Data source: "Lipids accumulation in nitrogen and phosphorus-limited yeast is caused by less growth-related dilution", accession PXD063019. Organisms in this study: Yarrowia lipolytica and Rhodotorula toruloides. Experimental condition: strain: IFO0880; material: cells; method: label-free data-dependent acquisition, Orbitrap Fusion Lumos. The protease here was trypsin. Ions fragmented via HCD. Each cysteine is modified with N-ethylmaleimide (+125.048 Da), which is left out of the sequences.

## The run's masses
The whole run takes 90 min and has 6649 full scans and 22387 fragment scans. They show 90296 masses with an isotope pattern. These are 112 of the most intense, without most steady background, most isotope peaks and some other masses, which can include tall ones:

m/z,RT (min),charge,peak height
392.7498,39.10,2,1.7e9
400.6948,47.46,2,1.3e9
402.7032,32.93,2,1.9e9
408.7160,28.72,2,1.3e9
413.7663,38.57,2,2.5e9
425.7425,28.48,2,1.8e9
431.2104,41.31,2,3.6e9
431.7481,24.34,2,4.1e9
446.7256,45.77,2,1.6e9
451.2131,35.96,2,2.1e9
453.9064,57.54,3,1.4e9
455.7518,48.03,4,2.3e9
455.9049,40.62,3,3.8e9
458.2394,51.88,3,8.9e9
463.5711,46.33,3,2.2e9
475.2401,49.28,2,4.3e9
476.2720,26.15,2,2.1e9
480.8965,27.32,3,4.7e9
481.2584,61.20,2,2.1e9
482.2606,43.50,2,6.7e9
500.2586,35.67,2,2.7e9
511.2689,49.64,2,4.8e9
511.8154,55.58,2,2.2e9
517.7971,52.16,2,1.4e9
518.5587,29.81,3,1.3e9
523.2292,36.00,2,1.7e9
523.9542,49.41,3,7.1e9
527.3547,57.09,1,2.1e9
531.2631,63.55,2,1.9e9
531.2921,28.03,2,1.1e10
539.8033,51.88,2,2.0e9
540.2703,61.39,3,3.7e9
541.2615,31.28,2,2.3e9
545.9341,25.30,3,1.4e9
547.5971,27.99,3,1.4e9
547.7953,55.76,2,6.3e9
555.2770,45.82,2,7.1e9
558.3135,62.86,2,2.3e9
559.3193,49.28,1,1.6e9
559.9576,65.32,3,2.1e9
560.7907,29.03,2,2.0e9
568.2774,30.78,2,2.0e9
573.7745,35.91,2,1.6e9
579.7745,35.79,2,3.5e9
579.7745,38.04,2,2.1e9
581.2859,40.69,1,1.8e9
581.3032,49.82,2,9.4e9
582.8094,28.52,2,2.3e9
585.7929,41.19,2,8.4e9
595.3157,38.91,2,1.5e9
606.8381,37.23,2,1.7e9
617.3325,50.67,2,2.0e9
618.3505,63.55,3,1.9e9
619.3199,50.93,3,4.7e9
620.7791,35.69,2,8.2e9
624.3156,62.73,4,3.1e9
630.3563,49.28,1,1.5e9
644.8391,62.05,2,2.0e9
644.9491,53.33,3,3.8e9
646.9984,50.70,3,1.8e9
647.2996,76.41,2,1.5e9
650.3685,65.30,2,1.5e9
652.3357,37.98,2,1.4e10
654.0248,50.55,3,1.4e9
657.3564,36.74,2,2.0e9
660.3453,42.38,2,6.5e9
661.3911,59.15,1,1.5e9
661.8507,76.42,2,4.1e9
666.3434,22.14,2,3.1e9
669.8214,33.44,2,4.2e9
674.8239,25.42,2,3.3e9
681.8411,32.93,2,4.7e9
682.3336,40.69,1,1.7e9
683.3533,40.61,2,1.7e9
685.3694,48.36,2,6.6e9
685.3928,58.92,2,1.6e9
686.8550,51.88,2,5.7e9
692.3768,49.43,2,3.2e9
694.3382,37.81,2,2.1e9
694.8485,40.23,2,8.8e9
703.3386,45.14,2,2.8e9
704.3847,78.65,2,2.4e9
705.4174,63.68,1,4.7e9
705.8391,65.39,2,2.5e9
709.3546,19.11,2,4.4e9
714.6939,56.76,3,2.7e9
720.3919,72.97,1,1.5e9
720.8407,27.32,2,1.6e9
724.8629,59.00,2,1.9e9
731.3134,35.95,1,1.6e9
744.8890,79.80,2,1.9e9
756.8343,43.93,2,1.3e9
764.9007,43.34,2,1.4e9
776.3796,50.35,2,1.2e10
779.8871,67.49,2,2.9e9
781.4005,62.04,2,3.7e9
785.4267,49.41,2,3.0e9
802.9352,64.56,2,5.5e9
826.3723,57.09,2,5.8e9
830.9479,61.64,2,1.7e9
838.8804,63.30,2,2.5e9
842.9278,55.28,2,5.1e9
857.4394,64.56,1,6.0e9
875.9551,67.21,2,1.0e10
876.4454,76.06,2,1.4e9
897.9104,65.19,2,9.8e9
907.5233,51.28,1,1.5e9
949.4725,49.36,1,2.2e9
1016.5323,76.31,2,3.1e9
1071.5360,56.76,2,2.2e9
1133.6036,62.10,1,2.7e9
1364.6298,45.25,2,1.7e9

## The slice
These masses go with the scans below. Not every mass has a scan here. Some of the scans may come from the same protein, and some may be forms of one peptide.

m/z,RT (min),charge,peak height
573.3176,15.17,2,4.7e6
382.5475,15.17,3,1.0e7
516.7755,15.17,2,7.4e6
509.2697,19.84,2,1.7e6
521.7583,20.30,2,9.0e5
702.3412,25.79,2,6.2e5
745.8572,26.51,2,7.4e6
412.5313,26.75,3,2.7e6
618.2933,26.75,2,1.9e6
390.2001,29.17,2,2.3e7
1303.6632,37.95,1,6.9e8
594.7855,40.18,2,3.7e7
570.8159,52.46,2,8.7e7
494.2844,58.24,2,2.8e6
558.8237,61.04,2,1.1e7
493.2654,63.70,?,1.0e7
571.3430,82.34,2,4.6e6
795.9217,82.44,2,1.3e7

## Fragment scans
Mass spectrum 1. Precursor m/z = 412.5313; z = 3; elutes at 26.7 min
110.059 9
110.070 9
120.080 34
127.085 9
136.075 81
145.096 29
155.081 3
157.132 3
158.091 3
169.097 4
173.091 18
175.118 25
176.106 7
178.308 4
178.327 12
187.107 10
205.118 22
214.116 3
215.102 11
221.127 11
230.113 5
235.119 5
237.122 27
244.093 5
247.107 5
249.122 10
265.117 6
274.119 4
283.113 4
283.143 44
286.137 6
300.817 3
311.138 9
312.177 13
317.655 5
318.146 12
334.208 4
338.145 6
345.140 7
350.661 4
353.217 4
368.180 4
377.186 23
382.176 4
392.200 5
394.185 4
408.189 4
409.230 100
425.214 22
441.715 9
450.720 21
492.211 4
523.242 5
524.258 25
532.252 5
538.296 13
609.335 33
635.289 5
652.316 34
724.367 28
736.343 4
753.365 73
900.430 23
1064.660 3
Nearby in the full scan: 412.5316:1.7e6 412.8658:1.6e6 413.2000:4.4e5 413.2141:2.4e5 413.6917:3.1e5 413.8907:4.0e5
Peak identities: imm H = 110.07, imm F = 120.08, imm Y = 136.08, a2 = 145.10, b2-H2O = 155.08, y1-NH3 = 158.09, b2 = 173.09, y1 = 175.12, y3++ = 205.12, int(FT-CO) = 221.13, int(TQ) = 230.11, int(PH) = 235.12, int(TY-CO) = 237.12, int(QD) = 244.09, int(TY-H2O) = 247.11, int(FT) = 249.12, int(TY) = 265.12, int(YF-CO) = 283.14, y7+++ = 300.82, int(YF) = 311.14, y2 = 312.18, y5-H2O++ = 317.66, b3-H2O = 318.15, int(TQD) = 345.14, y6-H2O++ = 368.18, y6++ = 377.19, y3-NH3 = 392.20, y3 = 409.23, y7-H2O++ = 441.72, y7++ = 450.72, int(FTQD) = 492.21, y8-H2O++ = 523.24, y4 = 524.26, y8++ = 532.25, y5-NH3 = 635.29, y5 = 652.32, y6-NH3 = 736.34, y6 = 753.37, y7 = 900.43
Match: ATYFTQDPHR
Confidence in the match: high
Protein: Ribosomal protein S9/S16-domain containing protein (FGENESH: predicted gene_3.396, A0A0K3C8M3)

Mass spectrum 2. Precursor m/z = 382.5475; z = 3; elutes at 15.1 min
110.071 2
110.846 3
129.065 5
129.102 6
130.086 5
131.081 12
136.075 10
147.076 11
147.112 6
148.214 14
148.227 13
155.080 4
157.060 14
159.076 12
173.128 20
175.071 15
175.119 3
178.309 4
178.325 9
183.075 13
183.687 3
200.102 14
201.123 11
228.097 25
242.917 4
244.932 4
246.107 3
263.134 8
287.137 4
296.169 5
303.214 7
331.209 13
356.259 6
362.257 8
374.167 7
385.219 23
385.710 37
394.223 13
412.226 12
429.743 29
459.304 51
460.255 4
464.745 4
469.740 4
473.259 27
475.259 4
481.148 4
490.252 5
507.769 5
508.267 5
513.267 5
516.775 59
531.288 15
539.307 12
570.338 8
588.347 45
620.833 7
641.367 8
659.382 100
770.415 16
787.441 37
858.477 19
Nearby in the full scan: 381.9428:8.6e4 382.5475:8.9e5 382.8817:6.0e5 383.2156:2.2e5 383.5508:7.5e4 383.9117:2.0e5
Peak identities: y1-H2O = 129.10, y1-NH3 = 130.09, int(SA-CO) = 131.08, int(SS-CO) = 147.08, y1 = 147.11, int(SS-H2O) = 157.06, int(SA) = 159.08, a2 = 173.13, int(SS) = 175.07, int(AQ) = 200.10, b2 = 201.12, int(SSA-H2O) = 228.10, int(SSA) = 246.11, int(SAQ) = 287.14, y2 = 303.21, int(SSAQ) = 374.17, y7-H2O++ = 385.22, y7-NH3++ = 385.71, y7++ = 394.22, y8++ = 429.74, y4 = 459.30, y9-NH3++ = 464.75, y9++ = 473.26, y10-H2O++ = 507.77, y10-H2O++ iso1 = 508.27, y10++ = 516.78, y5-H2O = 570.34, y5 = 588.35, y6-H2O = 641.37, y6 = 659.38, y7-NH3 = 770.42, y7 = 787.44, y8 = 858.48
Match: LSSAQAEGVRK
Confidence in the match: low
Competing matches: ISSAQAEGVRK [low]
Protein: BY PROTMAP: gi|472583907|gb|EMS21523.1| DnaJ family protein [Rhodosporidium toruloides NP11] gi|647400456|emb|CDR45934.1| RHTO0S11e06458g1_1 [Rhodosporidium toruloides] (FGENESH: predicted gene_16.93, A0A0K3CV79)

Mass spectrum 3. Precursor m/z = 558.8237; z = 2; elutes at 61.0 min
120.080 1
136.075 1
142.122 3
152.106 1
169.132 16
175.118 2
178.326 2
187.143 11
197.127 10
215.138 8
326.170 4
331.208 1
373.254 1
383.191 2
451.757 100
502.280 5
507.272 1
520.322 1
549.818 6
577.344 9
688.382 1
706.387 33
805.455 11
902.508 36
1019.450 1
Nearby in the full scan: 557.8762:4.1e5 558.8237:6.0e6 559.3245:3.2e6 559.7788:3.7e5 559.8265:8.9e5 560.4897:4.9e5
Peak identities: imm F = 120.08, y1 = 175.12, a2 = 187.14, b2-H2O = 197.13, b2 = 215.14, int(PVE) = 326.17, y3 = 373.25, int(PVEG) = 383.19, y8++ = 451.76, y9++ = 502.28, y4 = 520.32, precursor-H2O++ = 549.82, y5 = 577.34, y6-H2O = 688.38, y6 = 706.39, y7 = 805.46, y8 = 902.51
Match: LTPVEGFVVR
Confidence in the match: high
Protein: RNA ligase (FGENESH: predicted gene_10.141, A0A0K3CKH5)

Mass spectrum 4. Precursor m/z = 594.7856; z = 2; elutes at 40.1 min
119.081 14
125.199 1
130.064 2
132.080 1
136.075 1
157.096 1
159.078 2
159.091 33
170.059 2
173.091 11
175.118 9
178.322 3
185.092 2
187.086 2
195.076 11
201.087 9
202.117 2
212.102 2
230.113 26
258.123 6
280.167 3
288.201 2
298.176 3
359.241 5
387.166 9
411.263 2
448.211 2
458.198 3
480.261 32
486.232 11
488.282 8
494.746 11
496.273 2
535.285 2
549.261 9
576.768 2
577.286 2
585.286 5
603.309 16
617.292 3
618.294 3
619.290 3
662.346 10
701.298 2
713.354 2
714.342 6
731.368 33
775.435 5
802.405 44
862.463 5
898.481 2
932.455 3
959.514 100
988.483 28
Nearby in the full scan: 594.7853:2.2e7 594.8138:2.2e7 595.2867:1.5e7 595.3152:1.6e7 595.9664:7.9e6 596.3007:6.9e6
Peak identities: imm W = 159.09, a2 = 173.09, y1 = 175.12, b2 = 201.09, int(WA) = 258.12, y2 = 288.20, y3 = 359.24, b3 = 387.17, b4 = 458.20, y8-NH3++ = 486.23, y4 = 488.28, y8++ = 494.75, y5 = 603.31, y6-H2O = 713.35, y6-NH3 = 714.34, y6 = 731.37, y7 = 802.41, y8 = 988.48
Match: AEWAQDEALR
Confidence in the match: high
Protein: RNA ligase (FGENESH: predicted gene_10.141, A0A0K3CKH5)
Apparently also in the isolation window: TQPSLLTASDR, 2+, precursor 594.81. Ions: b2 = 230.11, y4 = 448.21, y5 = 549.26, y6 = 662.35, y7 = 775.44, y8 = 862.46, y9 = 959.51

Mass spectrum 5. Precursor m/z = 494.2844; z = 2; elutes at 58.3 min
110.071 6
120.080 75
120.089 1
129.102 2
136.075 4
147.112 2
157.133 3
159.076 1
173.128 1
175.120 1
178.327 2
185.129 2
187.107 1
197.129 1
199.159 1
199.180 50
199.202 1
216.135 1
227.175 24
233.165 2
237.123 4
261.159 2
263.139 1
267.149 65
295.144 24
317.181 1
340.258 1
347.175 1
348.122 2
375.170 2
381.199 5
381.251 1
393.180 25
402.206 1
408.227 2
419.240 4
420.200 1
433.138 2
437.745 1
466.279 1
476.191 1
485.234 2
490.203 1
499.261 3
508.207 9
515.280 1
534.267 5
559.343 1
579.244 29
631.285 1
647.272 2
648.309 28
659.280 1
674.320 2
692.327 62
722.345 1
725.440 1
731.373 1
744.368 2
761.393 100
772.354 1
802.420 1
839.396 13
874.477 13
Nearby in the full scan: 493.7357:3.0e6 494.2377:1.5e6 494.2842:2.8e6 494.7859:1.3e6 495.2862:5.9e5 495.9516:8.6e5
Peak identities: imm F = 120.08, a2 = 199.18, b2 = 227.18, y2 = 263.14, b3 = 340.26, y6++ = 381.20, y3 = 419.24, y7++ = 437.75, int(INDR) = 499.26, y4 = 534.27, y5-NH3 = 631.29, y5 = 648.31, y6-NH3 = 744.37, y6 = 761.39, y7 = 874.48
Match: IIINDRPF
Confidence in the match: high
Protein: Ribosomal protein S9/S16-domain containing protein (FGENESH: predicted gene_3.396, A0A0K3C8M3)

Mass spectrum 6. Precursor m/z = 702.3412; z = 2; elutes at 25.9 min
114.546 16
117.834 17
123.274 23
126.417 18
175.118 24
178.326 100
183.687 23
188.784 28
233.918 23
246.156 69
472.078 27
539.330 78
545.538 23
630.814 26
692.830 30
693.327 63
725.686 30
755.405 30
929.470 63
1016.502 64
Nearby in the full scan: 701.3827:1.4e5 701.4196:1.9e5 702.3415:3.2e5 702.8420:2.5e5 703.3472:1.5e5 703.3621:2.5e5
Peak identities: y1 = 175.12, y5 = 539.33, y7 = 755.41, y9 = 929.47, y10 = 1016.50
Match: ASASASSSSEPPIGR
Confidence in the match: fairly high
Protein: Ribosomal protein S9/S16-domain containing protein (FGENESH: predicted gene_3.396, A0A0K3C8M3)

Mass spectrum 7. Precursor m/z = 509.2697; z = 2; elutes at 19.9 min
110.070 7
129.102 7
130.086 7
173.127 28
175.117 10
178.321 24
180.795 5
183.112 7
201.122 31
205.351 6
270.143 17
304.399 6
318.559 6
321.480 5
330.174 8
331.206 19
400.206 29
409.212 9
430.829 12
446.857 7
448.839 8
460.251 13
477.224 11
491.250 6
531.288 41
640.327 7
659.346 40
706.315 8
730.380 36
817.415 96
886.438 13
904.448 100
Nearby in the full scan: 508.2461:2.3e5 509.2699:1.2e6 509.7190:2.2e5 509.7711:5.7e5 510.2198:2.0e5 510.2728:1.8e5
Peak identities: a2 = 173.13, y1 = 175.12, b2-H2O = 183.11, b2 = 201.12, b3-H2O = 270.14, y6++ = 330.17, y3 = 331.21, y8-H2O++ = 400.21, y8++ = 409.21, y4 = 460.25, y5 = 531.29, y6 = 659.35, y7 = 730.38, y8 = 817.42, y9-H2O = 886.44, y9 = 904.45
Match: LSSAQAEGVR
Confidence in the match: low
Competing matches: ISSAQAEGVR [low]
Protein: BY PROTMAP: gi|472583907|gb|EMS21523.1| DnaJ family protein [Rhodosporidium toruloides NP11] gi|647400456|emb|CDR45934.1| RHTO0S11e06458g1_1 [Rhodosporidium toruloides] (FGENESH: predicted gene_16.93, A0A0K3CV79)

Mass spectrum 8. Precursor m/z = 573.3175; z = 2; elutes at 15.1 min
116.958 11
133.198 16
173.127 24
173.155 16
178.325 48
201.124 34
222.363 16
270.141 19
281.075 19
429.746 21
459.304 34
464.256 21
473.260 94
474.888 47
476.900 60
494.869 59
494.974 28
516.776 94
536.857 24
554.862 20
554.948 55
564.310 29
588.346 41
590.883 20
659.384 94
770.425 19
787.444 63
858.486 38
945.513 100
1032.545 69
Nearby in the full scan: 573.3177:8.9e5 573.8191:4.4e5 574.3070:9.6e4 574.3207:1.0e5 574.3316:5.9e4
Peak identities: a2 = 173.13, b2 = 201.12, y8++ = 429.75, y4 = 459.30, y9-H2O++ = 464.26, y9++ = 473.26, y10++ = 516.78, precursor-H2O++ = 564.31, y5 = 588.35, y6 = 659.38, y7-NH3 = 770.43, y7 = 787.44, y8 = 858.49, y9 = 945.51, y10 = 1032.55
Match: LSSAQAEGVRK
Confidence in the match: low
Competing matches: ISSAQAEGVRK [low]
Protein: BY PROTMAP: gi|472583907|gb|EMS21523.1| DnaJ family protein [Rhodosporidium toruloides NP11] gi|647400456|emb|CDR45934.1| RHTO0S11e06458g1_1 [Rhodosporidium toruloides] (FGENESH: predicted gene_16.93, A0A0K3CV79)

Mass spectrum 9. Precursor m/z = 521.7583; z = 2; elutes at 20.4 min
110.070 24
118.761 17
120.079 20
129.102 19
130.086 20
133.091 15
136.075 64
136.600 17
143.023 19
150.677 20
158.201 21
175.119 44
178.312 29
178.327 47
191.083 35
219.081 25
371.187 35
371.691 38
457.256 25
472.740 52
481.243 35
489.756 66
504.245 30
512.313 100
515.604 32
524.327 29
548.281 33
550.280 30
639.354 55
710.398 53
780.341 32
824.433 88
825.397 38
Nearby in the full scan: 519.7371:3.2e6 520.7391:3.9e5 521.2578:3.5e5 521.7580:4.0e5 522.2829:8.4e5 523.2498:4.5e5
Peak identities: imm H = 110.07, y1 = 175.12, a2 = 191.08, b2 = 219.08, precursor-CH4SO++ = 489.76, y4 = 524.33, y5 = 639.35, y6 = 710.40, y7 = 824.43
Match: M[+15.9949]ANADVHIR
Confidence in the match: high
Protein: Cytoplasm protein (AAT19DRAFT_11861, A0A2S9ZVS0)

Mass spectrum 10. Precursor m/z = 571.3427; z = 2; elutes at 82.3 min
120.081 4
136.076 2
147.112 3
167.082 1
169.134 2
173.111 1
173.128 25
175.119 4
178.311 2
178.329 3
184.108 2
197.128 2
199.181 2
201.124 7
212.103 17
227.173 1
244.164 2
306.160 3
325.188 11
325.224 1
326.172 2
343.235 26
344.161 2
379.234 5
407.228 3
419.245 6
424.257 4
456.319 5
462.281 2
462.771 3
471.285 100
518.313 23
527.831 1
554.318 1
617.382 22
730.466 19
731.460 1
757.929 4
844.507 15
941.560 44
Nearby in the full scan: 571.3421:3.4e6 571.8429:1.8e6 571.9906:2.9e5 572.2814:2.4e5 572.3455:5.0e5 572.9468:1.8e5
Peak identities: a2 = 173.13, y1 = 175.12, int(PN-CO) = 184.11, b2 = 201.12, int(PN) = 212.10, y2 = 306.16, int(LPN) = 325.19, y3 = 419.25, int(PNLV) = 424.26, y8-NH3++ = 462.77, y8++ = 471.29, y4 = 518.31, y9++ = 527.83, y5 = 617.38, y6 = 730.47, y7 = 844.51, y8 = 941.56
Match: SLPNLVVLMR
Confidence in the match: high
Protein: Phospho-2-dehydro-3-deoxyheptonate aldolase (RHTO0S_19e00166g, A0A061BNH9)

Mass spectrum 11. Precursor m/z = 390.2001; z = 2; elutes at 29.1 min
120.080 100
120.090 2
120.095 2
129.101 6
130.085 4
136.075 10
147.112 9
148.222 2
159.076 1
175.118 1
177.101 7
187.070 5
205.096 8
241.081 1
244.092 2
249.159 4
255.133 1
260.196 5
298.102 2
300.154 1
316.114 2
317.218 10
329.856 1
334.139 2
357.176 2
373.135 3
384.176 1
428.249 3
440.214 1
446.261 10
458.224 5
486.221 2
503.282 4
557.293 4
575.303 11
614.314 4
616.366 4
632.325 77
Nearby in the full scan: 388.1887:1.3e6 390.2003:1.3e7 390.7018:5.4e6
Peak identities: imm F = 120.08, y1-H2O = 129.10, y1-NH3 = 130.09, y1 = 147.11, int(GE-CO) = 159.08, a2 = 177.10, int(GE) = 187.07, b2 = 205.10, y2 = 260.20, int(GEE-H2O) = 298.10, int(EGL) = 300.15, int(GEE) = 316.11, y3 = 317.22, b3 = 334.14, int(GEEG) = 373.14, y4-H2O = 428.25, y4 = 446.26, y5-H2O = 557.29, y5 = 575.30, y6-H2O = 614.31, y6 = 632.33
Match: FGEEGLK
Confidence in the match: high
Protein: BY PROTMAP: gi|472583907|gb|EMS21523.1| DnaJ family protein [Rhodosporidium toruloides NP11] gi|647400456|emb|CDR45934.1| RHTO0S11e06458g1_1 [Rhodosporidium toruloides] (FGENESH: predicted gene_16.93, A0A0K3CV79)

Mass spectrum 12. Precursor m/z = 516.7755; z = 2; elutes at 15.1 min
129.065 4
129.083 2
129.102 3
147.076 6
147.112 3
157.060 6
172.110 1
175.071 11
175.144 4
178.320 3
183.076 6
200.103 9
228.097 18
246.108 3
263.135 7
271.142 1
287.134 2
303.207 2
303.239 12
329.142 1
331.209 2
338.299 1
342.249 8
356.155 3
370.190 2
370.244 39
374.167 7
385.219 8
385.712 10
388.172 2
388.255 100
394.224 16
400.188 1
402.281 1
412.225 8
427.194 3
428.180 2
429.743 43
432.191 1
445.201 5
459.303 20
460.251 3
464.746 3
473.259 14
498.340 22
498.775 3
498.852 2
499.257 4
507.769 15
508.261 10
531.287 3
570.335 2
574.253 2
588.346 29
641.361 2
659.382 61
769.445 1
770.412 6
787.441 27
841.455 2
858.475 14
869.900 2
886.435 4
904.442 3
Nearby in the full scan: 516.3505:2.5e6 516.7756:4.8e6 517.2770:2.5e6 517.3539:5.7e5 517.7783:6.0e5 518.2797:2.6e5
Peak identities: y1-H2O = 129.10, a2 = 147.08, y1 = 147.11, b2-H2O = 157.06, b2 = 175.07, int(AQ) = 200.10, b3-H2O = 228.10, b3 = 246.11, int(AQA) = 271.14, int(SAQ) = 287.13, b4-H2O = 356.16, b4 = 374.17, y7-H2O++ = 385.22, y7-NH3++ = 385.71, y7++ = 394.22, y3 = 402.28, b5-H2O = 427.19, b5-NH3 = 428.18, y8++ = 429.74, b5 = 445.20, y4 = 459.30, y9-NH3++ = 464.75, y9++ = 473.26, precursor-H2O++ = 507.77, precursor-NH3++ = 508.26, y5-H2O = 570.34, y5 = 588.35, y6 = 659.38, y7-NH3 = 770.41, y7 = 787.44, y8-NH3 = 841.46, y8 = 858.48, b9 = 886.44
Match: SSAQAEGVRK
Confidence in the match: high
Protein: BY PROTMAP: gi|472583907|gb|EMS21523.1| DnaJ family protein [Rhodosporidium toruloides NP11] gi|647400456|emb|CDR45934.1| RHTO0S11e06458g1_1 [Rhodosporidium toruloides] (FGENESH: predicted gene_16.93, A0A0K3CV79)

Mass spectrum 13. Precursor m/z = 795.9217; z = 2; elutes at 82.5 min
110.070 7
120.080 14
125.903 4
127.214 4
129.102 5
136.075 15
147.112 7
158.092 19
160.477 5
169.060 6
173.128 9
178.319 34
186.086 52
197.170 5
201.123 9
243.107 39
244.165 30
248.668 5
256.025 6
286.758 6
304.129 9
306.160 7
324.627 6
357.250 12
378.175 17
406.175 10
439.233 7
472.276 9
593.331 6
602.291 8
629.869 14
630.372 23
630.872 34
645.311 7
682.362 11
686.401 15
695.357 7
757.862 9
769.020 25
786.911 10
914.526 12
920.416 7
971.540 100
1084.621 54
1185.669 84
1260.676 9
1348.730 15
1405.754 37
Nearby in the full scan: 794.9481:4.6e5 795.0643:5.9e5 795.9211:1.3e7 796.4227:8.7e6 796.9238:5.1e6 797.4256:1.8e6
Peak identities: y1-H2O = 129.10, imm Y = 136.08, y1 = 147.11, a2 = 158.09, b2-NH3 = 169.06, b2 = 186.09, b3 = 243.11, y2 = 244.17, y3 = 357.25, a4 = 378.18, b4 = 406.18, y4 = 472.28, y11++ = 593.33, b6-H2O = 602.29, y6 = 686.40, precursor-H2O++ = 786.91, y8 = 914.53, y9 = 971.54, y10 = 1084.62, y11 = 1185.67, y12 = 1348.73, y13 = 1405.75
Match: NAGYTLGDITLDLPK
Confidence in the match: high
Protein: RHTO0S02e10374g1_1 (RHTO0S_02e10374g, A0A061ANZ2)

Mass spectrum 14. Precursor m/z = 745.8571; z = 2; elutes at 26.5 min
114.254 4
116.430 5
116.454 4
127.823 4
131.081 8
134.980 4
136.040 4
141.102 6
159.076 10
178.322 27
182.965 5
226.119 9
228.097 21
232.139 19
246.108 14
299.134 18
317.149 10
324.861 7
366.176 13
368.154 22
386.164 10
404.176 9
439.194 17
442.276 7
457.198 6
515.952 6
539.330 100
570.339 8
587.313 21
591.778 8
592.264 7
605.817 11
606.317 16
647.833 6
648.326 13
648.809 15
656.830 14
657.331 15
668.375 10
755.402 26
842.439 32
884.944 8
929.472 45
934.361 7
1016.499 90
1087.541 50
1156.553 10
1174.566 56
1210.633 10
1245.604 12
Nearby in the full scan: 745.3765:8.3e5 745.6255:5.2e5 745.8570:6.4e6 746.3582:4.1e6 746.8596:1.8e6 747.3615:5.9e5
Compared with scan 6, this peptide measures about 87.03 Da heavier. Recurring here: scan 6's y5, y7, y9 and y10.
Peak identities: a2 = 131.08, b2 = 159.08, b3-H2O = 228.10, y2 = 232.14, b3 = 246.11, b4-H2O = 299.13, b4 = 317.15, b5-H2O = 386.16, b5 = 404.18, y4 = 442.28, b6-H2O = 457.20, y5 = 539.33, y6 = 668.38, y7 = 755.40, y8 = 842.44, y9 = 929.47, y10 = 1016.50, y11 = 1087.54, y12-H2O = 1156.55, y12 = 1174.57, y13 = 1245.60
Match: SASASASSSSEPPIGR
Confidence in the match: high
Protein: Ribosomal protein S9/S16-domain containing protein (FGENESH: predicted gene_3.396, A0A0K3C8M3)

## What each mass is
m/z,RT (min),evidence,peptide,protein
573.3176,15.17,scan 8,LSSAQAEGVRK (I or L uncertain),BY PROTMAP: gi|472583907|gb|EMS21523.1| DnaJ family protein [Rhodosporidium toruloides NP11] gi|647400456|emb|CDR45934.1| RHTO0S11e06458g1_1 [Rhodosporidium toruloides] (A0A0K3CV79)
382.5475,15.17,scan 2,LSSAQAEGVRK (I or L uncertain),BY PROTMAP: gi|472583907|gb|EMS21523.1| DnaJ family protein [Rhodosporidium toruloides NP11] gi|647400456|emb|CDR45934.1| RHTO0S11e06458g1_1 [Rhodosporidium toruloides] (A0A0K3CV79)
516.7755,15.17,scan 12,SSAQAEGVRK,BY PROTMAP: gi|472583907|gb|EMS21523.1| DnaJ family protein [Rhodosporidium toruloides NP11] gi|647400456|emb|CDR45934.1| RHTO0S11e06458g1_1 [Rhodosporidium toruloides] (A0A0K3CV79)
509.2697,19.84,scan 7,LSSAQAEGVR (I or L uncertain),BY PROTMAP: gi|472583907|gb|EMS21523.1| DnaJ family protein [Rhodosporidium toruloides NP11] gi|647400456|emb|CDR45934.1| RHTO0S11e06458g1_1 [Rhodosporidium toruloides] (A0A0K3CV79)
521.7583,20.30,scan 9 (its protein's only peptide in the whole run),M[+15.9949]ANADVHIR,Cytoplasm protein (A0A2S9ZVS0) (rests on one peptide)
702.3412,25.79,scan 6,ASASASSSSEPPIGR,Ribosomal protein S9/S16-domain containing protein (A0A0K3C8M3)
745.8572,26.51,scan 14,SASASASSSSEPPIGR,Ribosomal protein S9/S16-domain containing protein (A0A0K3C8M3)
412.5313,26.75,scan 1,ATYFTQDPHR,Ribosomal protein S9/S16-domain containing protein (A0A0K3C8M3)
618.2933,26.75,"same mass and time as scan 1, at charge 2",ATYFTQDPHR,Ribosomal protein S9/S16-domain containing protein (A0A0K3C8M3)
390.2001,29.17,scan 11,FGEEGLK,BY PROTMAP: gi|472583907|gb|EMS21523.1| DnaJ family protein [Rhodosporidium toruloides NP11] gi|647400456|emb|CDR45934.1| RHTO0S11e06458g1_1 [Rhodosporidium toruloides] (A0A0K3CV79)
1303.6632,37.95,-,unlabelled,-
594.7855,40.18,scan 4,AEWAQDEALR,RNA ligase (A0A0K3CKH5)
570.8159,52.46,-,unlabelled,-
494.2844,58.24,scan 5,IIINDRPF,Ribosomal protein S9/S16-domain containing protein (A0A0K3C8M3)
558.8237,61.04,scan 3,LTPVEGFVVR,RNA ligase (A0A0K3CKH5)
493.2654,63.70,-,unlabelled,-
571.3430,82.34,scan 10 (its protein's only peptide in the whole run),SLPNLVVLMR,Phospho-2-dehydro-3-deoxyheptonate aldolase (A0A061BNH9) (rests on one peptide)
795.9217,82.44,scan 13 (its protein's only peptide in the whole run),NAGYTLGDITLDLPK,RHTO0S02e10374g1_1 (A0A061ANZ2) (rests on one peptide)

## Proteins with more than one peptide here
- Scans 1, 5, 6 and 14: 4 peptides of Ribosomal protein S9/S16-domain containing protein (FGENESH: predicted gene_3.396, A0A0K3C8M3). These scans cover residues 268-301 of its 399 residues.
- Scans 2, 7, 8, 11 and 12: 4 peptides of BY PROTMAP: gi|472583907|gb|EMS21523.1| DnaJ family protein [Rhodosporidium toruloides NP11] gi|647400456|emb|CDR45934.1| RHTO0S11e06458g1_1 [Rhodosporidium toruloides] (FGENESH: predicted gene_16.93, A0A0K3CV79). These scans cover residues 68-74 and 379-389 of its 392 residues.
- Scans 3 and 4: 2 peptides of RNA ligase (FGENESH: predicted gene_10.141, A0A0K3CKH5). These scans cover residues 351-360 and 644-653 of its 900 residues.